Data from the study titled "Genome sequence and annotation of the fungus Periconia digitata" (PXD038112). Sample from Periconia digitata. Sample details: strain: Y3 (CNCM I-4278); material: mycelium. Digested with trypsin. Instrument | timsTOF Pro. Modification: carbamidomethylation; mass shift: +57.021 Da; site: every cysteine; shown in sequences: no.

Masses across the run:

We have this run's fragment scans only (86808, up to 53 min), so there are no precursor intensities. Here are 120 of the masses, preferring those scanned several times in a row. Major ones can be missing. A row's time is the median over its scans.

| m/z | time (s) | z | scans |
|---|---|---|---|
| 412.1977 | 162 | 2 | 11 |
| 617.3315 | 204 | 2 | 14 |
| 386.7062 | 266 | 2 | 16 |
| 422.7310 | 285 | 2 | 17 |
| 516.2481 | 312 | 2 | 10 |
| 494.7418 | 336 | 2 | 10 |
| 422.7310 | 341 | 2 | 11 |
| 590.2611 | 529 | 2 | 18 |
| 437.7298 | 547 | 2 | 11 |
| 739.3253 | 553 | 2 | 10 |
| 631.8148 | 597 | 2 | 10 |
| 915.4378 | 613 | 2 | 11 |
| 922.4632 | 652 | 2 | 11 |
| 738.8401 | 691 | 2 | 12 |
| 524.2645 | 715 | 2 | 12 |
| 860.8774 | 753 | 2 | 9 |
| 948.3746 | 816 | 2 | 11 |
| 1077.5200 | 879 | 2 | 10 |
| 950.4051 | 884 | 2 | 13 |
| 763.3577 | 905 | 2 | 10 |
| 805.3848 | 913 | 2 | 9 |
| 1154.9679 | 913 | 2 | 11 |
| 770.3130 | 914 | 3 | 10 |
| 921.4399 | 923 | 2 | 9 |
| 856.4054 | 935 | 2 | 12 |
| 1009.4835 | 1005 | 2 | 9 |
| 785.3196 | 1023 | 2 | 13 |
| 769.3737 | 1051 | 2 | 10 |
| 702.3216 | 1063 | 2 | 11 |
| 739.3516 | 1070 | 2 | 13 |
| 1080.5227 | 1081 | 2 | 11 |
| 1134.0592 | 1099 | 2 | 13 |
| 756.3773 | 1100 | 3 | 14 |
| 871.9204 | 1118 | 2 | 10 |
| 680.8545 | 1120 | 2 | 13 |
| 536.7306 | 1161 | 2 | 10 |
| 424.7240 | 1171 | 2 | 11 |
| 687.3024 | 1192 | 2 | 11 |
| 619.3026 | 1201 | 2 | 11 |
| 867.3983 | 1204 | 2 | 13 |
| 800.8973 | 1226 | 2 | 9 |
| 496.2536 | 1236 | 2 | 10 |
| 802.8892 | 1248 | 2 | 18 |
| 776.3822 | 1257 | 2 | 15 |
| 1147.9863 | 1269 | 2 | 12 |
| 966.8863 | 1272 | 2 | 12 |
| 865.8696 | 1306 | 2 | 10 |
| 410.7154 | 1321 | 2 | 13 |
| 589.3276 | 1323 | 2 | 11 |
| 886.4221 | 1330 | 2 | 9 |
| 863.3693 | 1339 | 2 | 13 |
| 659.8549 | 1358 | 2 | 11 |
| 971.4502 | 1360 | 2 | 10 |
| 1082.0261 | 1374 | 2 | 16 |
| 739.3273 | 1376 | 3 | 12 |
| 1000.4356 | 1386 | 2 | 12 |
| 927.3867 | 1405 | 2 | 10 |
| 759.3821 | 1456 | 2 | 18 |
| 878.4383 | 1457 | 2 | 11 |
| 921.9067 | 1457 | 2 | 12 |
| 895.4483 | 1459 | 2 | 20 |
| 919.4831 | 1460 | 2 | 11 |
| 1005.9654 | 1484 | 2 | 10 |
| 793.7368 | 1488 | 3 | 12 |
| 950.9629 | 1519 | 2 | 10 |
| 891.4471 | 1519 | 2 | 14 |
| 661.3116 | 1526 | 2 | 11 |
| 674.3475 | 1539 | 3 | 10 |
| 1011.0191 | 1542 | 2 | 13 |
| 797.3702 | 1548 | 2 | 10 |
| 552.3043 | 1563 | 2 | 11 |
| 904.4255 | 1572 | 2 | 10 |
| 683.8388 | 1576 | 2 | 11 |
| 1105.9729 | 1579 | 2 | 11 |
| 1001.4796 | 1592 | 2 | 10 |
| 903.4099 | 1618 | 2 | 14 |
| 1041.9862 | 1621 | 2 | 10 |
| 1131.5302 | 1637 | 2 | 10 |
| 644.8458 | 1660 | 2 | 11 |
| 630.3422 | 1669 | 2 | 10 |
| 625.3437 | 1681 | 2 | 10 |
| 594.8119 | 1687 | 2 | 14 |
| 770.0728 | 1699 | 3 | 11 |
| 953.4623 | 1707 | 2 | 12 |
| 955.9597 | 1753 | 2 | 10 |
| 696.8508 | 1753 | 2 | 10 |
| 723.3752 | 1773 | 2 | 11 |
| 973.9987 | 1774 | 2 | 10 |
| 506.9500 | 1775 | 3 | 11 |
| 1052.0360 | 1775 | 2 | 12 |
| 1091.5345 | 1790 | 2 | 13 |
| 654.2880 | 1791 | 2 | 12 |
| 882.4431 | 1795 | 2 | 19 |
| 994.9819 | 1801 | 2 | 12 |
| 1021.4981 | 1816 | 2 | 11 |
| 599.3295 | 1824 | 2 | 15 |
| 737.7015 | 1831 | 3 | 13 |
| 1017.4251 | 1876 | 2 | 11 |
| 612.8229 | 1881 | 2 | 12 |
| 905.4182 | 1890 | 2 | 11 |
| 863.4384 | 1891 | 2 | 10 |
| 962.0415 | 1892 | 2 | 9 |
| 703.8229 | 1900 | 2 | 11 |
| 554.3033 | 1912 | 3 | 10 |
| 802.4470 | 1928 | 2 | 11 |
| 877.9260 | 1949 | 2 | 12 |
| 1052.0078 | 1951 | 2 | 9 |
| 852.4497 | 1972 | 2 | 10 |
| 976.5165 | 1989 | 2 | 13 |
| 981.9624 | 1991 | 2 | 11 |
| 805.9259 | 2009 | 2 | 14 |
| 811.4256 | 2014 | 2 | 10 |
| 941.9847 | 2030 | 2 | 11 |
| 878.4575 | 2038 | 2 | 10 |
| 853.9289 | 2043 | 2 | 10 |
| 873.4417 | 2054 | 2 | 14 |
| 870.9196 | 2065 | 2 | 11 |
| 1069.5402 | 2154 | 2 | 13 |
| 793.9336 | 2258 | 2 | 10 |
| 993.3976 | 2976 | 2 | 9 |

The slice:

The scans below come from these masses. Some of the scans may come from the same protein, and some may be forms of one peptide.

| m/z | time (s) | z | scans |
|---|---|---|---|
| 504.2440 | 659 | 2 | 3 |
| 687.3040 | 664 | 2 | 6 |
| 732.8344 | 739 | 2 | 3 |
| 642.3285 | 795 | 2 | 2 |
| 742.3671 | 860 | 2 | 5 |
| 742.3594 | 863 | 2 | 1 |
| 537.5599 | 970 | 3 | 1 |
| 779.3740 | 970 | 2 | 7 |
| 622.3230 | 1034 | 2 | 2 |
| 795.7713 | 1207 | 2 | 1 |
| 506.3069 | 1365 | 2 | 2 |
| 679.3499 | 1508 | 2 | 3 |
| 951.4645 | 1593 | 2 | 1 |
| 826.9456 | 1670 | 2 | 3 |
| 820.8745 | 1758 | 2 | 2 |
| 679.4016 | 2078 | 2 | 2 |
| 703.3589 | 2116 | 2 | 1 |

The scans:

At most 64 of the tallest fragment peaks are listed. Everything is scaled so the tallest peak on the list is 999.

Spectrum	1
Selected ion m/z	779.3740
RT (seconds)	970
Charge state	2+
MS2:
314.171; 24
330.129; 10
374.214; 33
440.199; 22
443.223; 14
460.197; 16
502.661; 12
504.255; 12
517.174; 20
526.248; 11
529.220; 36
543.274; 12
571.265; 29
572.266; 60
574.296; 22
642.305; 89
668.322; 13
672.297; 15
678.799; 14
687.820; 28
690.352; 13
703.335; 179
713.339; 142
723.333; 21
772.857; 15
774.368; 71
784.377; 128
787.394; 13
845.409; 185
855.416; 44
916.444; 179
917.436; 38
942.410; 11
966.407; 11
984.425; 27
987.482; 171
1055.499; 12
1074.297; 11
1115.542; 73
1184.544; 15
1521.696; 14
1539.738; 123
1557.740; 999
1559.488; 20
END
Best match: IAEEQAAAAEAEAQR (99%)
From: Eukaryotic translation initiation factor 5B (PDIGIT_LOCUS7114, A0A9W4UDN3)
Interpreted peaks:
314.171  b3
330.129  internal AEE
374.214  y3
543.274  a5
571.265  b5
574.296  y5
642.305  b6
678.799  y13-NH3++
703.335  y6
713.339  b7
774.368  y7
784.377  b8
845.409  y8
855.416  b9
916.444  y9
987.482  y10
1055.499  b11
1115.542  y11
1184.544  b12
1557.740  p

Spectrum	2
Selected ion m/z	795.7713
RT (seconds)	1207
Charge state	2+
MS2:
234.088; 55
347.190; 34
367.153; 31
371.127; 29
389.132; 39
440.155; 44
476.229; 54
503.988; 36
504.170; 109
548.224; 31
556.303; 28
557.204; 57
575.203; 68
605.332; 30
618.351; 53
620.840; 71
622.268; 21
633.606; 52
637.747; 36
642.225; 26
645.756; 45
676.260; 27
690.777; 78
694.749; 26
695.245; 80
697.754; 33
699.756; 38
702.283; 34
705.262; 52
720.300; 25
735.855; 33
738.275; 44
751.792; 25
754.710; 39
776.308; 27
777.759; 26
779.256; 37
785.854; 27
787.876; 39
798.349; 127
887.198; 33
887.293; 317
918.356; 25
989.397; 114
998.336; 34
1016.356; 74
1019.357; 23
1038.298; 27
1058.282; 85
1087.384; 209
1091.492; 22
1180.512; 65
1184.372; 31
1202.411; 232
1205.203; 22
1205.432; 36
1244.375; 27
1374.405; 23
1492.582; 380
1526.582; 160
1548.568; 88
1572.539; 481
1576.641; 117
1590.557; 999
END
Best match: DSWDAES[Phospho]EDEEAK (98%)
From: Eukaryotic translation initiation factor 5B (PDIGIT_LOCUS7114, A0A9W4UDN3)
Interpreted peaks:
347.190  y3
476.229  y4
504.170  b4
557.204  b5-H2O
575.203  b5
645.756  y11-H3PO4++
694.749  y11++
702.283  y6-H2O
720.300  y6
738.275  y12++
887.293  y7
918.356  y8-H3PO4
989.397  y9-H3PO4
998.336  y8-H2O
1016.356  y8
1087.384  y9
1202.411  y10
1244.375  b10

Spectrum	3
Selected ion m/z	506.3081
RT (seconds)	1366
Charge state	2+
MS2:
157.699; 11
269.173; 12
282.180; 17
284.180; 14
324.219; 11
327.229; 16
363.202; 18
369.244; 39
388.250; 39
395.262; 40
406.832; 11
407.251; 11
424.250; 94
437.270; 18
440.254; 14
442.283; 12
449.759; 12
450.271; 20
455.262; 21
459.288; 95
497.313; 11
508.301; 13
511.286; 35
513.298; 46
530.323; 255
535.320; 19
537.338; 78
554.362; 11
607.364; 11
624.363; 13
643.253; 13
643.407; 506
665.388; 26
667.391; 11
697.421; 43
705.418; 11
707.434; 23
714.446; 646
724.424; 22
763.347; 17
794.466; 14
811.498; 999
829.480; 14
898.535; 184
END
Best match: ISPALAALQK (99%)
From: Eukaryotic translation initiation factor 5B (PDIGIT_LOCUS7114, A0A9W4UDN3)
Interpreted peaks:
282.180  internal PAL
369.244  internal LAAL
388.250  y3
424.250  internal PALAA
449.759  y9++
459.288  y4
497.313  p-H2O++
513.298  y5-NH3
530.323  y5
535.320  b6-H2O
537.338  internal PALAAL
624.363  b7
643.407  y6
697.421  y7-NH3
714.446  y7
794.466  y8-NH3
811.498  y8
898.535  y9

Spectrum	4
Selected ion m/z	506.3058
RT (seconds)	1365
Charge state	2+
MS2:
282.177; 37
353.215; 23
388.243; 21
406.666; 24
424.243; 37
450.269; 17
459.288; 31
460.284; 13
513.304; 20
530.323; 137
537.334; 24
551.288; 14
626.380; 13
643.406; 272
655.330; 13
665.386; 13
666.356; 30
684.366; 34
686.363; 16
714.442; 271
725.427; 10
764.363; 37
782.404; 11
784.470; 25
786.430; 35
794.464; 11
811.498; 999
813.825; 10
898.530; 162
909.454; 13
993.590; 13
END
Same precursor as scan 3 and at about the same time. The peaks in common include that scan's y4, y5, y6, y7, y8 and y9.
Best match: ISPALAALQK (99%)
From: Eukaryotic translation initiation factor 5B (PDIGIT_LOCUS7114, A0A9W4UDN3)
Interpreted peaks:
282.177  internal PAL
353.215  internal PALA
459.288  y4
530.323  y5
537.334  internal PALAAL
626.380  y6-NH3
643.406  y6
714.442  y7
794.464  y8-NH3
811.498  y8
898.530  y9

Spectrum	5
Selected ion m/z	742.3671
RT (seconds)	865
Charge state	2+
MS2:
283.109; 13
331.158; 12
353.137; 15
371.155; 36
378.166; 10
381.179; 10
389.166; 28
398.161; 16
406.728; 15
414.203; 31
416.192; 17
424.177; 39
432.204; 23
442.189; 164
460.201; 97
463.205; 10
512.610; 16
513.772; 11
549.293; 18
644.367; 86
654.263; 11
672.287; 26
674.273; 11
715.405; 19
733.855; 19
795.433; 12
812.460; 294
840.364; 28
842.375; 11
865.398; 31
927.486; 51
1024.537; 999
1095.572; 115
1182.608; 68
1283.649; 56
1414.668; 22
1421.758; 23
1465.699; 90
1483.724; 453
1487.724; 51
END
Best match: AETSAPDPAPTTVAR (99%)
From: Eukaryotic translation initiation factor 5B (PDIGIT_LOCUS7114, A0A9W4UDN3)
Interpreted peaks:
371.155  b4-H2O
389.166  b4
406.728  y8++
432.204  a5
442.189  b5-H2O
460.201  b5
644.367  y6
654.263  b7-H2O
672.287  b7
715.405  y7
733.855  p-NH3++
795.433  y8-NH3
812.460  y8
840.364  b9
927.486  y9
1024.537  y10
1095.572  y11
1182.608  y12
1283.649  y13
1483.724  p

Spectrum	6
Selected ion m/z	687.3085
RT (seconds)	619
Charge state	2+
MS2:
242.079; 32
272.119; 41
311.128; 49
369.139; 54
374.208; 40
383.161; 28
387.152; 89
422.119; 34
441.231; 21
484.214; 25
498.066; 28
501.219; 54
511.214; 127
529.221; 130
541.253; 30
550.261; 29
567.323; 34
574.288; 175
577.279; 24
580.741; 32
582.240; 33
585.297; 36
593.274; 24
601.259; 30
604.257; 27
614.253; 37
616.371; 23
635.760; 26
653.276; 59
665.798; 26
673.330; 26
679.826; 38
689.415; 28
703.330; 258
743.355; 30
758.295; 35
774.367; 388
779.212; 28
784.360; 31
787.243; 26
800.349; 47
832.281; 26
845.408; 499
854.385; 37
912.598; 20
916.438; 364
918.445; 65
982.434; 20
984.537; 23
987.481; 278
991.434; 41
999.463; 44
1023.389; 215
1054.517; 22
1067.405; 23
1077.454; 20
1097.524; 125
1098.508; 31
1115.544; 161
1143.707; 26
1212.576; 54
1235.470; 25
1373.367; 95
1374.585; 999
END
Against scan 1, the neutral mass is about 184.13 Da lighter. The peaks in common include that scan's y3, y5, y6, y7, y8, y9, y10 and y11. Moved by the same mass: scan 1's b7 to 529.221 (b5 here).
Best match: EEQAAAAEAEAQR (99%)
From: Eukaryotic translation initiation factor 5B (PDIGIT_LOCUS7114, A0A9W4UDN3)
Interpreted peaks:
369.139  b3-H2O
374.208  y3
387.152  b3
511.214  b5-H2O
529.221  b5
574.288  y5
582.240  b6-H2O
653.276  b7-H2O
703.330  y6
774.367  y7
800.349  b8
845.408  y8
916.438  y9
987.481  y10
1097.524  y11-H2O
1098.508  y11-NH3
1115.544  y11

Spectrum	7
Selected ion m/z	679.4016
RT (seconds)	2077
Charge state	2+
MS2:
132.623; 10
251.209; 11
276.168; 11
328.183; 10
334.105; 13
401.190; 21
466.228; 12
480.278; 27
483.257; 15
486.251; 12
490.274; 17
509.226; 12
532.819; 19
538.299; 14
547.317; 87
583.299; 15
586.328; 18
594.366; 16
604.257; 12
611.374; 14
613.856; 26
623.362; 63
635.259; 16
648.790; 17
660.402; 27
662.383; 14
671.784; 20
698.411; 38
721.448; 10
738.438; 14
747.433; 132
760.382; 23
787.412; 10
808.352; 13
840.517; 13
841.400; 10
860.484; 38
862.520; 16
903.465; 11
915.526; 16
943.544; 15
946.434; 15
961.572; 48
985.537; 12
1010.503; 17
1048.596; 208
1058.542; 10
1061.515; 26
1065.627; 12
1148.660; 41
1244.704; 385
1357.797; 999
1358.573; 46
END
Best match: IPVSTISIGPVFK (99%)
From: Eukaryotic translation initiation factor 5B (PDIGIT_LOCUS7114, A0A9W4UDN3)
Interpreted peaks:
276.168  y2-H2O
480.278  b5-H2O
547.317  y5
611.374  b6
613.856  y12-H2O++
660.402  y6
698.411  b7
747.433  y7
943.544  y9-H2O
961.572  y9
1048.596  y10
1244.704  y12
1357.797  p

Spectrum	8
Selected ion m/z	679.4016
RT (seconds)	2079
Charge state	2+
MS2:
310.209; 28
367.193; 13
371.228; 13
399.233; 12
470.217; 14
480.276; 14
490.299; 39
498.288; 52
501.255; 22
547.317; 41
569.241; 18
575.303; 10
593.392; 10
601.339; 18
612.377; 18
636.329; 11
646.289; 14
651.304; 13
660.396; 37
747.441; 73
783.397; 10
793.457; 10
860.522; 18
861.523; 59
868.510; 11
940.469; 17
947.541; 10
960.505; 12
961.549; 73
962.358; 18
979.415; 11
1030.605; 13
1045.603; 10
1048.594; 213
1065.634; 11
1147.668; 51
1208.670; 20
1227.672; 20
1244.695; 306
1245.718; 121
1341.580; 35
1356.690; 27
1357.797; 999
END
The same precursor as scan 7 and at about the same time. Recurring here: that scan's y5, y6, y7, y10 and y12.
Best match: IPVSTISIGPVFK (99%)
From: Eukaryotic translation initiation factor 5B (PDIGIT_LOCUS7114, A0A9W4UDN3)
Interpreted peaks:
310.209  b3
371.228  internal ISIG
480.276  b5-H2O
490.299  y4
498.288  b5
547.317  y5
660.396  y6
747.441  y7
860.522  y8
868.510  b9
947.541  b10-H2O
961.549  y9
1030.605  y10-H2O
1048.594  y10
1147.668  y11
1227.672  y12-NH3
1244.695  y12
1357.797  p

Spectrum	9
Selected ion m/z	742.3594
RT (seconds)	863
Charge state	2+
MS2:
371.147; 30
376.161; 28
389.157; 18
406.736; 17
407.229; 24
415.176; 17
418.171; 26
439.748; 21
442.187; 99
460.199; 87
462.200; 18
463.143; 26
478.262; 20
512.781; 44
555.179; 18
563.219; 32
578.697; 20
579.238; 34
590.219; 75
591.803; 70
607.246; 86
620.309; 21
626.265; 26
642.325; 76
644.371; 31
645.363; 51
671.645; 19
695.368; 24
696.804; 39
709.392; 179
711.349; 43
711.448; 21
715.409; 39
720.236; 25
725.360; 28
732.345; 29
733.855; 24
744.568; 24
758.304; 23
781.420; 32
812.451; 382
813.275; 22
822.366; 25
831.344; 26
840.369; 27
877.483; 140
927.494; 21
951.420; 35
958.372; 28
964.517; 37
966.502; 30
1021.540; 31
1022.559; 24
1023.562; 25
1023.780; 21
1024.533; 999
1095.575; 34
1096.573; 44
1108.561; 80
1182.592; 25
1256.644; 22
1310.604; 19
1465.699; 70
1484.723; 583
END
The same precursor as scan 5 and at about the same time. The peaks in common include scan 5's y6, y7, y8, y8++, y9, y10, y11 and y12.
Best match: AETSAPDPAPTTVAR (99%)
From: Eukaryotic translation initiation factor 5B (PDIGIT_LOCUS7114, A0A9W4UDN3)
Interpreted peaks:
371.147  b4-H2O
389.157  b4
406.736  y8++
442.187  b5-H2O
460.199  b5
512.781  y10++
591.803  y12++
642.325  y13++
644.371  y6
715.409  y7
733.855  p-NH3++
812.451  y8
822.366  b9-H2O
840.369  b9
927.494  y9
1024.533  y10
1095.575  y11
1096.573  y11 isotope
1182.592  y12
Another precursor seems to contribute: NNFSGSPAPPPAATR (2+, m/z 742.37): b3 376.161, b6 607.246, y7 709.392, y9 877.483, y10 964.517, y11 1021.540

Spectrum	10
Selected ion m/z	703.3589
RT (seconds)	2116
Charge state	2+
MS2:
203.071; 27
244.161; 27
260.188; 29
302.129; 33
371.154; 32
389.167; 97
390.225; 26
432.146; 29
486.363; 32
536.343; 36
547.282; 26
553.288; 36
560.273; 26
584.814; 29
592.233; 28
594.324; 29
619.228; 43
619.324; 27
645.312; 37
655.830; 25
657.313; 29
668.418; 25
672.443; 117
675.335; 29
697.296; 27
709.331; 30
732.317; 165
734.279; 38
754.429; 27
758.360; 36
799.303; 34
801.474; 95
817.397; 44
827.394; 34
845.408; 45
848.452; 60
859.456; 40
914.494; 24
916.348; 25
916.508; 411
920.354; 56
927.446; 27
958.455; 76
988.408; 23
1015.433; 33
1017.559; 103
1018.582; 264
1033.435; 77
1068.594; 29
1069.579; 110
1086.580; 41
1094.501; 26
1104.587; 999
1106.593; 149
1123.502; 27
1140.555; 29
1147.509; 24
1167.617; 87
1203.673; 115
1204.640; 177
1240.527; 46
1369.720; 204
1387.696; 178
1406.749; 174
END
Best match: SDVSTDEWLLIK (99%)
From: Eukaryotic translation initiation factor 5B (PDIGIT_LOCUS7114, A0A9W4UDN3)
Interpreted peaks:
302.129  b3
371.154  b4-H2O
389.167  b4
486.363  y4
672.443  y5
734.279  b7
801.474  y6
916.508  y7
920.354  b8
1015.433  b9-H2O
1017.559  y8
1033.435  b9
1086.580  y9-H2O
1104.587  y9
1203.673  y10

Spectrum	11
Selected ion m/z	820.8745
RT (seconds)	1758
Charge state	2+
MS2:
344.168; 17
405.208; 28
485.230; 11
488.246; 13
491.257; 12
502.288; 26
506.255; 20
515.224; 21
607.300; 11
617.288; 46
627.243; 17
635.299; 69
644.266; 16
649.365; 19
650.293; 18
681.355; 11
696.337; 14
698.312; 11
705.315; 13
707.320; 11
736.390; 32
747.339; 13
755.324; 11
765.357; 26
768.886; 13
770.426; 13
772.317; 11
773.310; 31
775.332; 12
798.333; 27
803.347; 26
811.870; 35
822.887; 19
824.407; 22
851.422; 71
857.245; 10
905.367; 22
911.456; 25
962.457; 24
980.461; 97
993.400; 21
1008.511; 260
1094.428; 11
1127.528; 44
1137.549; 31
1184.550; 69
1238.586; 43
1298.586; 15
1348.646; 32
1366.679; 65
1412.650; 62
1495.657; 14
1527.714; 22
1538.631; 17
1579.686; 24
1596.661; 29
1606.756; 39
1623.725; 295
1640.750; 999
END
Best match: IDNNGFEDSFNLQK (99%)
From: Eukaryotic translation initiation factor 5B (PDIGIT_LOCUS7114, A0A9W4UDN3)
Interpreted peaks:
502.288  y4
644.266  b6-NH3
649.365  y5
698.312  y12-NH3++
736.390  y6
755.324  y13-H2O++
772.317  b7-H2O
773.310  b7-NH3
811.870  p-H2O++
851.422  y7
905.367  b8
962.457  y8-H2O
980.461  y8
1127.528  y9
1184.550  y10
1298.586  y11
1412.650  y12
1640.750  p

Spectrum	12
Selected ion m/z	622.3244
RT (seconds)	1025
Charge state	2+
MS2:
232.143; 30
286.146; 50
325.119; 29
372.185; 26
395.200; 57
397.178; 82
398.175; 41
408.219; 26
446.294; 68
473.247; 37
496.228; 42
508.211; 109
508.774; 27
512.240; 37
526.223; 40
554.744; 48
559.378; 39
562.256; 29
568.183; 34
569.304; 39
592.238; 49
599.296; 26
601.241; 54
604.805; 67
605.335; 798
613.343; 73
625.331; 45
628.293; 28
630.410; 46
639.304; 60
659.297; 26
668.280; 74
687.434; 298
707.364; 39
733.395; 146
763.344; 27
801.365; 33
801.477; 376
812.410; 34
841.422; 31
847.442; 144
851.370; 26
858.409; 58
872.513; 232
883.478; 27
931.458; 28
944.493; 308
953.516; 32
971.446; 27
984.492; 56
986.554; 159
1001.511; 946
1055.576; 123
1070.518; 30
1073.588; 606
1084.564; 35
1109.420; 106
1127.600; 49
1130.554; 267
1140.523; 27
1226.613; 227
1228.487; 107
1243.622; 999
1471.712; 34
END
Best match: IEGPNQPLYGR (99%)
From: Eukaryotic translation initiation factor 5B (PDIGIT_LOCUS7114, A0A9W4UDN3)
Interpreted peaks:
232.143  y2
395.200  y3
397.178  internal GPNQ
605.335  y5
639.304  b6
733.395  y6
847.442  y7
944.493  y8
984.492  y9-NH3
1001.511  y9
1130.554  y10

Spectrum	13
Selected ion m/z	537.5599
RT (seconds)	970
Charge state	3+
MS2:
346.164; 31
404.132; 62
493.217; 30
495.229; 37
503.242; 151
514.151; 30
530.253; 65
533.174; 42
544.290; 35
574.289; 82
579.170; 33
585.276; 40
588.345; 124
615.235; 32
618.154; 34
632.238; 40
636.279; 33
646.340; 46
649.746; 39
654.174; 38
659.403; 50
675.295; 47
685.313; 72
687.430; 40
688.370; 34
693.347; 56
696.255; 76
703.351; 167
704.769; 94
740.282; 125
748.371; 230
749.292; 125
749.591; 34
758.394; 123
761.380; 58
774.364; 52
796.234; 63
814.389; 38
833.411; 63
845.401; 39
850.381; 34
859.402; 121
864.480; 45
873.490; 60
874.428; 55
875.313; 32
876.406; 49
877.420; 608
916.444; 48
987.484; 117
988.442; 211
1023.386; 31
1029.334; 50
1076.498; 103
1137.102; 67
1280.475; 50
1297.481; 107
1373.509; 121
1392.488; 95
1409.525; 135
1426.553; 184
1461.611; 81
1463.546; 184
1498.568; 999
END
Against scan 1, the neutral mass is about 52.92 Da heavier. Recurring here: scan 1's y5, y7, y8, y9 and y10.
Best match: IAEEQAAAAEAEAQR + an iron(III) ion in place of three protons (+52.911 Da) (site open) (90%)
From: Eukaryotic translation initiation factor 5B (PDIGIT_LOCUS7114, A0A9W4UDN3)
Interpreted peaks:
574.289  y5
685.313  y6-H2O
704.769  y13-H2O++
740.282  y14-H2O++
749.292  y14++
774.364  y7
845.401  y8
916.444  y9
987.484  y10
1280.475  y12-NH3
1297.481  y12
1409.525  y13-NH3
1426.553  y13

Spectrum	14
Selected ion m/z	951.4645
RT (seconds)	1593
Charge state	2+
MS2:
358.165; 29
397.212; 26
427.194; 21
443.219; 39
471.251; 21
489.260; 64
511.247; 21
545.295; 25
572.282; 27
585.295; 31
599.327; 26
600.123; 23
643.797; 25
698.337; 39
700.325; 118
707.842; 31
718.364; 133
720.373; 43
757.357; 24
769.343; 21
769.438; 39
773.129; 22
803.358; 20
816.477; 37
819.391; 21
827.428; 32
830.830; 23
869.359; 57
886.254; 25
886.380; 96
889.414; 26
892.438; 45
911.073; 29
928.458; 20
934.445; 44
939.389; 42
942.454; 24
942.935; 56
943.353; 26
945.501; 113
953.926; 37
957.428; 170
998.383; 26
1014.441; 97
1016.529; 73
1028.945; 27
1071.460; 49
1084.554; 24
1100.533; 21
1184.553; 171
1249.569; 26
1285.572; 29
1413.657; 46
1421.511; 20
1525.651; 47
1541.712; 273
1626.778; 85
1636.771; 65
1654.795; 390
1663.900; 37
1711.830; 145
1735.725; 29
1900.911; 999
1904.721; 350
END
Best match: QTNVQEGEAGGITQQIGAT (99%)
From: Eukaryotic translation initiation factor 5B (PDIGIT_LOCUS7114, A0A9W4UDN3)
Interpreted peaks:
443.219  b4
471.251  y5-H2O
489.260  y5
700.325  b6
718.364  y7
757.357  b7
869.359  b8-NH3
886.380  b8
928.458  y10-NH3
942.454  p-H2O++
942.935  p-NH3++
945.501  y10
957.428  b9
1014.441  b10
1016.529  y11
1071.460  b11
1184.553  b12
1413.657  b14
1541.712  b15
1636.771  b16-H2O
1654.795  b16
1711.830  b17

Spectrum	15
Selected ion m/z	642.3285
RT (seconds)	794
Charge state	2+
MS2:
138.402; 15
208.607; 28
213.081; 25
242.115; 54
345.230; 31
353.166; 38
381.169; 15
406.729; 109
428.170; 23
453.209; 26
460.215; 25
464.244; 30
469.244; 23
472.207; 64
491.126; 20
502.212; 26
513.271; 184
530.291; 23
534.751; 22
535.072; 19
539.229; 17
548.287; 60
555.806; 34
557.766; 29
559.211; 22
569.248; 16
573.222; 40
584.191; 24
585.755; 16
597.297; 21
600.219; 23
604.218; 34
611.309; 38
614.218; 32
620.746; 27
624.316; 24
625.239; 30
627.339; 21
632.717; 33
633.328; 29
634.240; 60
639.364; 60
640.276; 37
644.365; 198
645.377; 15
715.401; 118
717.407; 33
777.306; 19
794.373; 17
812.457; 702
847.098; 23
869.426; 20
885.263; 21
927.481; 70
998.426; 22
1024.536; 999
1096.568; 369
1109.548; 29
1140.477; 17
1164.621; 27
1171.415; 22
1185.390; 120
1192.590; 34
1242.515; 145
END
Compared with scan 9, the neutral mass is about 200.06 Da lighter. Recurring here: that scan's y6, y7, y8, y8++, y9 and y10.
Best match: TSAPDPAPTTVAR (99%)
From: Eukaryotic translation initiation factor 5B (PDIGIT_LOCUS7114, A0A9W4UDN3)
Interpreted peaks:
242.115  b3-H2O
406.729  y8++
464.244  y9++
472.207  b5
530.291  y5-NH3
548.287  y11++
569.248  b6
627.339  y6-NH3
633.328  p-H2O++
640.276  b7
644.365  y6
715.401  y7
812.457  y8
927.481  y9
1024.536  y10
1109.548  b12

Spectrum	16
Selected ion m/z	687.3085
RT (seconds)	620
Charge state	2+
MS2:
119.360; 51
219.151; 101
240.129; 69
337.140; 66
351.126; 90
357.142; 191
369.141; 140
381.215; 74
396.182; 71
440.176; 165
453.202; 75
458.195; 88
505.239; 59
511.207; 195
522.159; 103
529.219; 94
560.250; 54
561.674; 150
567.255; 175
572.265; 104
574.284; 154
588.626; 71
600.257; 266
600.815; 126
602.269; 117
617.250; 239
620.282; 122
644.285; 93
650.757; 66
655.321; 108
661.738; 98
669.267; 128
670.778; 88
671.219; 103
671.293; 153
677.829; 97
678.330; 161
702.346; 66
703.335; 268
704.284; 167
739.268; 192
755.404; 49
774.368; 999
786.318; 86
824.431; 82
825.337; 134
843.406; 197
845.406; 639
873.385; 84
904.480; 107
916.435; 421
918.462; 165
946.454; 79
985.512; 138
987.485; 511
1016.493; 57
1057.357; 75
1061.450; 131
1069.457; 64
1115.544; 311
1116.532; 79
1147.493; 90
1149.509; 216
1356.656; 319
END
Same precursor as scan 6 and at about the same time. Recurring here: scan 6's b5, y5, y6, y7, y8, y9, y10 and y11.
Best match: EEQAAAAEAEAQR (99%)
From: Eukaryotic translation initiation factor 5B (PDIGIT_LOCUS7114, A0A9W4UDN3)
Interpreted peaks:
369.141  b3-H2O
440.176  b4-H2O
458.195  b4
511.207  b5-H2O
529.219  b5
572.265  a6
574.284  y5
600.257  b6
671.293  b7
703.335  y6
774.368  y7
845.406  y8
916.435  y9
987.485  y10
1115.544  y11

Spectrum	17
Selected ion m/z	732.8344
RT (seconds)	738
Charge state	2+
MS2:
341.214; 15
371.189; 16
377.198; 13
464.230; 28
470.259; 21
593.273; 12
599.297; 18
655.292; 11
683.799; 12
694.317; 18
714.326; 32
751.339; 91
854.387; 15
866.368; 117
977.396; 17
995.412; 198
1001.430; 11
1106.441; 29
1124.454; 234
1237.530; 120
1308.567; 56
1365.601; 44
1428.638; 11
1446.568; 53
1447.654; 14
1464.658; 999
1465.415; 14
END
Best match: VGALEEDGTESTEK (99%)
From: Eukaryotic translation initiation factor 5B (PDIGIT_LOCUS7114, A0A9W4UDN3)
Interpreted peaks:
341.214  b4
371.189  internal GALE
377.198  y3
464.230  y4
470.259  b5
593.273  y5
599.297  b6
694.317  y6
714.326  b7
751.339  y7
854.387  b9-H2O
866.368  y8
977.396  y9-H2O
995.412  y9
1001.430  b10
1106.441  y10-H2O
1124.454  y10
1237.530  y11
1308.567  y12
1365.601  y13
1464.658  p

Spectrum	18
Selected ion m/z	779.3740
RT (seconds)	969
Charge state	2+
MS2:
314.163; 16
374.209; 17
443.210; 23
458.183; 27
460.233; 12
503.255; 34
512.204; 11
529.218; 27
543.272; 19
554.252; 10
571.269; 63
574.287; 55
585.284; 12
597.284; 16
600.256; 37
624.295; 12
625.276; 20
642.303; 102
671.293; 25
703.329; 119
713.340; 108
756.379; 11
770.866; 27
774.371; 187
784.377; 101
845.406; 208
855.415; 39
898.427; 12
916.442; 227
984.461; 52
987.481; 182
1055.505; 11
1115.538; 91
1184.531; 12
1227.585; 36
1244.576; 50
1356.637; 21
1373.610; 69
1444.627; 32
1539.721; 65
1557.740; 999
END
The same precursor as scan 1 and at about the same time. The peaks in common include that scan's y3, y5, y6, y7, y8, y9, y10 and y11.
Best match: IAEEQAAAAEAEAQR (99%)
From: Eukaryotic translation initiation factor 5B (PDIGIT_LOCUS7114, A0A9W4UDN3)
Interpreted peaks:
314.163  b3
374.209  y3
443.210  b4
458.183  internal AEEQ
503.255  y4
543.272  a5
571.269  b5
574.287  y5
624.295  b6-H2O
625.276  b6-NH3
642.303  b6
703.329  y6
713.340  b7
756.379  a8
770.866  p-NH3++
774.371  y7
784.377  b8
845.406  y8
855.415  b9
898.427  y9-H2O
916.442  y9
984.461  b10
987.481  y10
1055.505  b11
1115.538  y11
1184.531  b12
1244.576  y12
1373.610  y13
1557.740  p

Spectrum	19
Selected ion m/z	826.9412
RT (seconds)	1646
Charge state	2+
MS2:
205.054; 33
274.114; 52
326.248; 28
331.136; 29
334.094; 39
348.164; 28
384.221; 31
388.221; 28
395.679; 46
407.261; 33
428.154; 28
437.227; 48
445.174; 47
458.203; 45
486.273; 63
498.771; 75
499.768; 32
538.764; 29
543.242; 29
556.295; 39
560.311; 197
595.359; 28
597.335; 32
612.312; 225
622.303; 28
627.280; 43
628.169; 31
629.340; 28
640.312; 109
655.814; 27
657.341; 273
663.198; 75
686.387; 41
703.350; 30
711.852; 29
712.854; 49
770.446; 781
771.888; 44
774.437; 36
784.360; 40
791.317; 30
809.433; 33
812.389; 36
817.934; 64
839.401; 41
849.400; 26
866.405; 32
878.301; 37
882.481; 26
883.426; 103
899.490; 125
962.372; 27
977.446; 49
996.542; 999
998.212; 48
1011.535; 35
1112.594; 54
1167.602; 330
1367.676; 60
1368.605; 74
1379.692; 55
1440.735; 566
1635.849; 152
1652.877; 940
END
Best match: IVLCGNPEPIATNVR (99%)
From: Eukaryotic translation initiation factor 5B (PDIGIT_LOCUS7114, A0A9W4UDN3)
Interpreted peaks:
326.248  b3
388.221  y3
486.273  b4
498.771  y9++
560.311  y5
629.340  a6
640.312  b6-NH3
655.814  y12-NH3++
657.341  b6
711.852  y13-H2O++
770.446  y7
817.934  p-H2O++
866.405  b8-NH3
883.426  b8
899.490  y8
996.542  y9
1167.602  y11
1379.692  b13
1440.735  y13
1652.877  p

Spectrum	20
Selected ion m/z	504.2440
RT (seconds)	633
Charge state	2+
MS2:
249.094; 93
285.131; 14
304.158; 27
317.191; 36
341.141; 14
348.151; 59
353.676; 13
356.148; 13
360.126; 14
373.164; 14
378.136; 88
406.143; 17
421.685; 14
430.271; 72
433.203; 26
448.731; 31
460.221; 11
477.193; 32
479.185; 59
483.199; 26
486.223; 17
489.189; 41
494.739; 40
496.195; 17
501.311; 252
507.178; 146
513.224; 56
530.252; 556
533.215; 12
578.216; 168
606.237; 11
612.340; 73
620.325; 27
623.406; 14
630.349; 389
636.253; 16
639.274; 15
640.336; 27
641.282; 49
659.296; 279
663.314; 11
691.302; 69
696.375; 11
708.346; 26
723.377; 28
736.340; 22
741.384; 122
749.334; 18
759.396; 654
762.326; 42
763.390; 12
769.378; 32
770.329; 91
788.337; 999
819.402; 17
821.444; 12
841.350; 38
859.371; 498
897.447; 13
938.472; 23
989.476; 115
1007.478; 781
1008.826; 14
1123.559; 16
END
Best match: [Gln->pyro-Glu]-QHEEALAAR (99%)
From: Eukaryotic translation initiation factor 5B (PDIGIT_LOCUS7114, A0A9W4UDN3)
Interpreted peaks:
249.094  b2
317.191  y3
360.126  b3-H2O
373.164  b7-NH3++
378.136  b3
430.271  y4
448.731  y8++
479.185  a4
501.311  y5
507.178  b4
578.216  b5
612.340  y6-H2O
630.349  y6
691.302  b6
741.384  y7-H2O
759.396  y7
762.326  b7
1007.478  p

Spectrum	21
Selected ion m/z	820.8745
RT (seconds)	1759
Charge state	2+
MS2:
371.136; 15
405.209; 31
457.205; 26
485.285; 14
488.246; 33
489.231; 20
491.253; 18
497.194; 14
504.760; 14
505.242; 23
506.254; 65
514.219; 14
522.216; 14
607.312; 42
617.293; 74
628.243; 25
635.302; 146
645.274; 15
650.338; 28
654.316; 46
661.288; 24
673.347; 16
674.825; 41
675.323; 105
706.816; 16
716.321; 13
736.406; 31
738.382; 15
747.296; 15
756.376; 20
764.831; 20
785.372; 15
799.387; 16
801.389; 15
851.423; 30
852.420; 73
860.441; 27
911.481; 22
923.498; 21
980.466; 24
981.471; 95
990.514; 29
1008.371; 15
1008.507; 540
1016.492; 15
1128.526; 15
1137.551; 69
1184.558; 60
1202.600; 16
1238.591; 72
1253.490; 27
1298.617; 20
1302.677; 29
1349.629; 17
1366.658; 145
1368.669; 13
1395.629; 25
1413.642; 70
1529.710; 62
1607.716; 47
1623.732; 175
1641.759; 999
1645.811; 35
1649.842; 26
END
The same precursor as scan 11 and at about the same time. Recurring here: that scan's y6, y7, y8 and y10.
Best match: IDNNGFEDSFNLQK (90%)
From: Eukaryotic translation initiation factor 5B (PDIGIT_LOCUS7114, A0A9W4UDN3)
Interpreted peaks:
457.205  b4
497.194  b5-NH3
514.219  b5
661.288  b6
706.816  y12++
736.406  y6
851.423  y7
980.466  y8
1184.558  y10
1253.490  b11
1298.617  y11
1395.629  y12-NH3

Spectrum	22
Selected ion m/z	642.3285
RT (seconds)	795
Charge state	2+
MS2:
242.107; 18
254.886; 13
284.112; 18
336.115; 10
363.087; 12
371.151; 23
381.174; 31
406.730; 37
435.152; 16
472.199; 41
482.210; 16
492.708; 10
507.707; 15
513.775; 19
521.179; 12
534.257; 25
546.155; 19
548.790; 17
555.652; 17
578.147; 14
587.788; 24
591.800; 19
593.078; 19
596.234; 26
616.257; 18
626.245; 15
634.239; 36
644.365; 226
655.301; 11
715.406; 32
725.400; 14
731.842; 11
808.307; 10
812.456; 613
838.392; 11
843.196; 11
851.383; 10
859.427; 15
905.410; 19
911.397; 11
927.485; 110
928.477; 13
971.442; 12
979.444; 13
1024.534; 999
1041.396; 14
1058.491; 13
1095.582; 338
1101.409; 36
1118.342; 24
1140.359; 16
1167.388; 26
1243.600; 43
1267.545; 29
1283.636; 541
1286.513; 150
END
Same precursor as scan 15 and at about the same time. The peaks in common include scan 15's b5, y6, y7, y8, y8++, y9 and y10.
Best match: TSAPDPAPTTVAR (99%)
From: Eukaryotic translation initiation factor 5B (PDIGIT_LOCUS7114, A0A9W4UDN3)
Interpreted peaks:
242.107  b3-H2O
371.151  internal SAPD
381.174  internal APDP
406.730  y8++
472.199  b5
591.800  y12++
644.365  y6
715.406  y7
812.456  y8
838.392  b9
927.485  y9
1024.534  y10
1095.582  y11

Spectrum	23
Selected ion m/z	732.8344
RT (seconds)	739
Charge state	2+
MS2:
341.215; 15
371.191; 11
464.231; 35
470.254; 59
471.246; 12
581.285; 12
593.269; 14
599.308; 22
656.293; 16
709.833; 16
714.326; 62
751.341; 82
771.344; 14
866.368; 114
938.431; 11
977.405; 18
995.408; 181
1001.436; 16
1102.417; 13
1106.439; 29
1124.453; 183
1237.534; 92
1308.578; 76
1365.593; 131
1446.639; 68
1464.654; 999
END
Same precursor as scan 17 and at about the same time. The peaks in common include that scan's y5, y7, y8, y9, y10, y11, y12 and y13.
Best match: VGALEEDGTESTEK (99%)
From: Eukaryotic translation initiation factor 5B (PDIGIT_LOCUS7114, A0A9W4UDN3)
Interpreted peaks:
341.215  b4
371.191  internal GALE
464.231  y4
470.254  b5
581.285  b6-H2O
593.269  y5
714.326  b7
751.341  y7
771.344  b8
866.368  y8
977.405  y9-H2O
995.408  y9
1001.436  b10
1106.439  y10-H2O
1124.453  y10
1237.534  y11
1308.578  y12
1365.593  y13
1464.654  p

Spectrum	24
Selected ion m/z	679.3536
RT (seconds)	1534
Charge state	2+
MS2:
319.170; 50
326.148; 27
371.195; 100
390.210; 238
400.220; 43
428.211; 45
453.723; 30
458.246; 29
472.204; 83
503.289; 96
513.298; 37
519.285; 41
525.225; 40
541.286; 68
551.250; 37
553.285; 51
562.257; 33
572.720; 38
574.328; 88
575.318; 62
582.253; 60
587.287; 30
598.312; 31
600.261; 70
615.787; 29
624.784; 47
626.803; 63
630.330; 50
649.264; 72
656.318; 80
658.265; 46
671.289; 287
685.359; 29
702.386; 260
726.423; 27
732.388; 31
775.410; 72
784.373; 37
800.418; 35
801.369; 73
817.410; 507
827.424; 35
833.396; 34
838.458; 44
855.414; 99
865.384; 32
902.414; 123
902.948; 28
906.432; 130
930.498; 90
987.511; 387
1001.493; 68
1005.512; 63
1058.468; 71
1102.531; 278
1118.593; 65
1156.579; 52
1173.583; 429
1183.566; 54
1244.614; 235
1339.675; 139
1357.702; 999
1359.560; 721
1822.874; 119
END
Best match: IAADGLDQAIAGSR (99%)
From: Eukaryotic translation initiation factor 5B (PDIGIT_LOCUS7114, A0A9W4UDN3)
Interpreted peaks:
319.170  y3
371.195  b4
390.210  y4
428.211  b5
503.289  y5
513.298  a6
541.286  b6
574.328  y6
587.287  y12++
656.318  b7
685.359  y7-NH3
702.386  y7
784.373  b8
817.410  y8
827.424  a9
855.414  b9
930.498  y9
987.511  y10
1102.531  y11
1173.583  y12
1183.566  b13
1244.614  y13
1357.702  p

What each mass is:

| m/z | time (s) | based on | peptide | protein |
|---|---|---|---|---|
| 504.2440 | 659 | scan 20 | [Gln->pyro-Glu]-QHEEALAAR | Eukaryotic translation initiation factor 5B (A0A9W4UDN3) |
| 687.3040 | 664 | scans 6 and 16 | EEQAAAAEAEAQR | Eukaryotic translation initiation factor 5B (A0A9W4UDN3) |
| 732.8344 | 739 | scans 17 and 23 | VGALEEDGTESTEK | Eukaryotic translation initiation factor 5B (A0A9W4UDN3) |
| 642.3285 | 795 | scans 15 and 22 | TSAPDPAPTTVAR | Eukaryotic translation initiation factor 5B (A0A9W4UDN3) |
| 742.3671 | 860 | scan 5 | AETSAPDPAPTTVAR | Eukaryotic translation initiation factor 5B (A0A9W4UDN3) |
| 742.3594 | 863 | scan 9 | AETSAPDPAPTTVAR | Eukaryotic translation initiation factor 5B (A0A9W4UDN3) |
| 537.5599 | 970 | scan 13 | IAEEQAAAAEAEAQR and an iron(III) ion in place of three protons (+52.911 Da), position not fixed by the fragments | Eukaryotic translation initiation factor 5B (A0A9W4UDN3) |
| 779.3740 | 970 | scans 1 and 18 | IAEEQAAAAEAEAQR | Eukaryotic translation initiation factor 5B (A0A9W4UDN3) |
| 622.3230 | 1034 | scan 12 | IEGPNQPLYGR | Eukaryotic translation initiation factor 5B (A0A9W4UDN3) |
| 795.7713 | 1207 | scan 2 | DSWDAES[Phospho]EDEEAK | Eukaryotic translation initiation factor 5B (A0A9W4UDN3) |
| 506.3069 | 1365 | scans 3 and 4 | ISPALAALQK | Eukaryotic translation initiation factor 5B (A0A9W4UDN3) |
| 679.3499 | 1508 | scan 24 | IAADGLDQAIAGSR | Eukaryotic translation initiation factor 5B (A0A9W4UDN3) |
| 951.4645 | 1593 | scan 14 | QTNVQEGEAGGITQQIGAT | Eukaryotic translation initiation factor 5B (A0A9W4UDN3) |
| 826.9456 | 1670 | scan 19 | IVLCGNPEPIATNVR | Eukaryotic translation initiation factor 5B (A0A9W4UDN3) |
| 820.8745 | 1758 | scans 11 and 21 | IDNNGFEDSFNLQK | Eukaryotic translation initiation factor 5B (A0A9W4UDN3) |
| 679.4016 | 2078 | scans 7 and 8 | IPVSTISIGPVFK | Eukaryotic translation initiation factor 5B (A0A9W4UDN3) |
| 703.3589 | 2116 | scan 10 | SDVSTDEWLLIK | Eukaryotic translation initiation factor 5B (A0A9W4UDN3) |

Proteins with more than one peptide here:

- Scans 1, 2, 3, 4, 5, 6, 7, 8, 9, 10, 11, 12, 13, 14, 15, 16, 17, 18, 19, 20, 21, 22, 23 and 24: 15 peptides of Eukaryotic translation initiation factor 5B (PDIGIT_LOCUS7114, A0A9W4UDN3). These scans cover residues 199-208, 296-309, 345-359, 390-402, 407-421, 466-474, 503-521, 617-630, 738-752, 783-796, 853-865, 1017-1027 and 1053-1064 of its 1073 residues.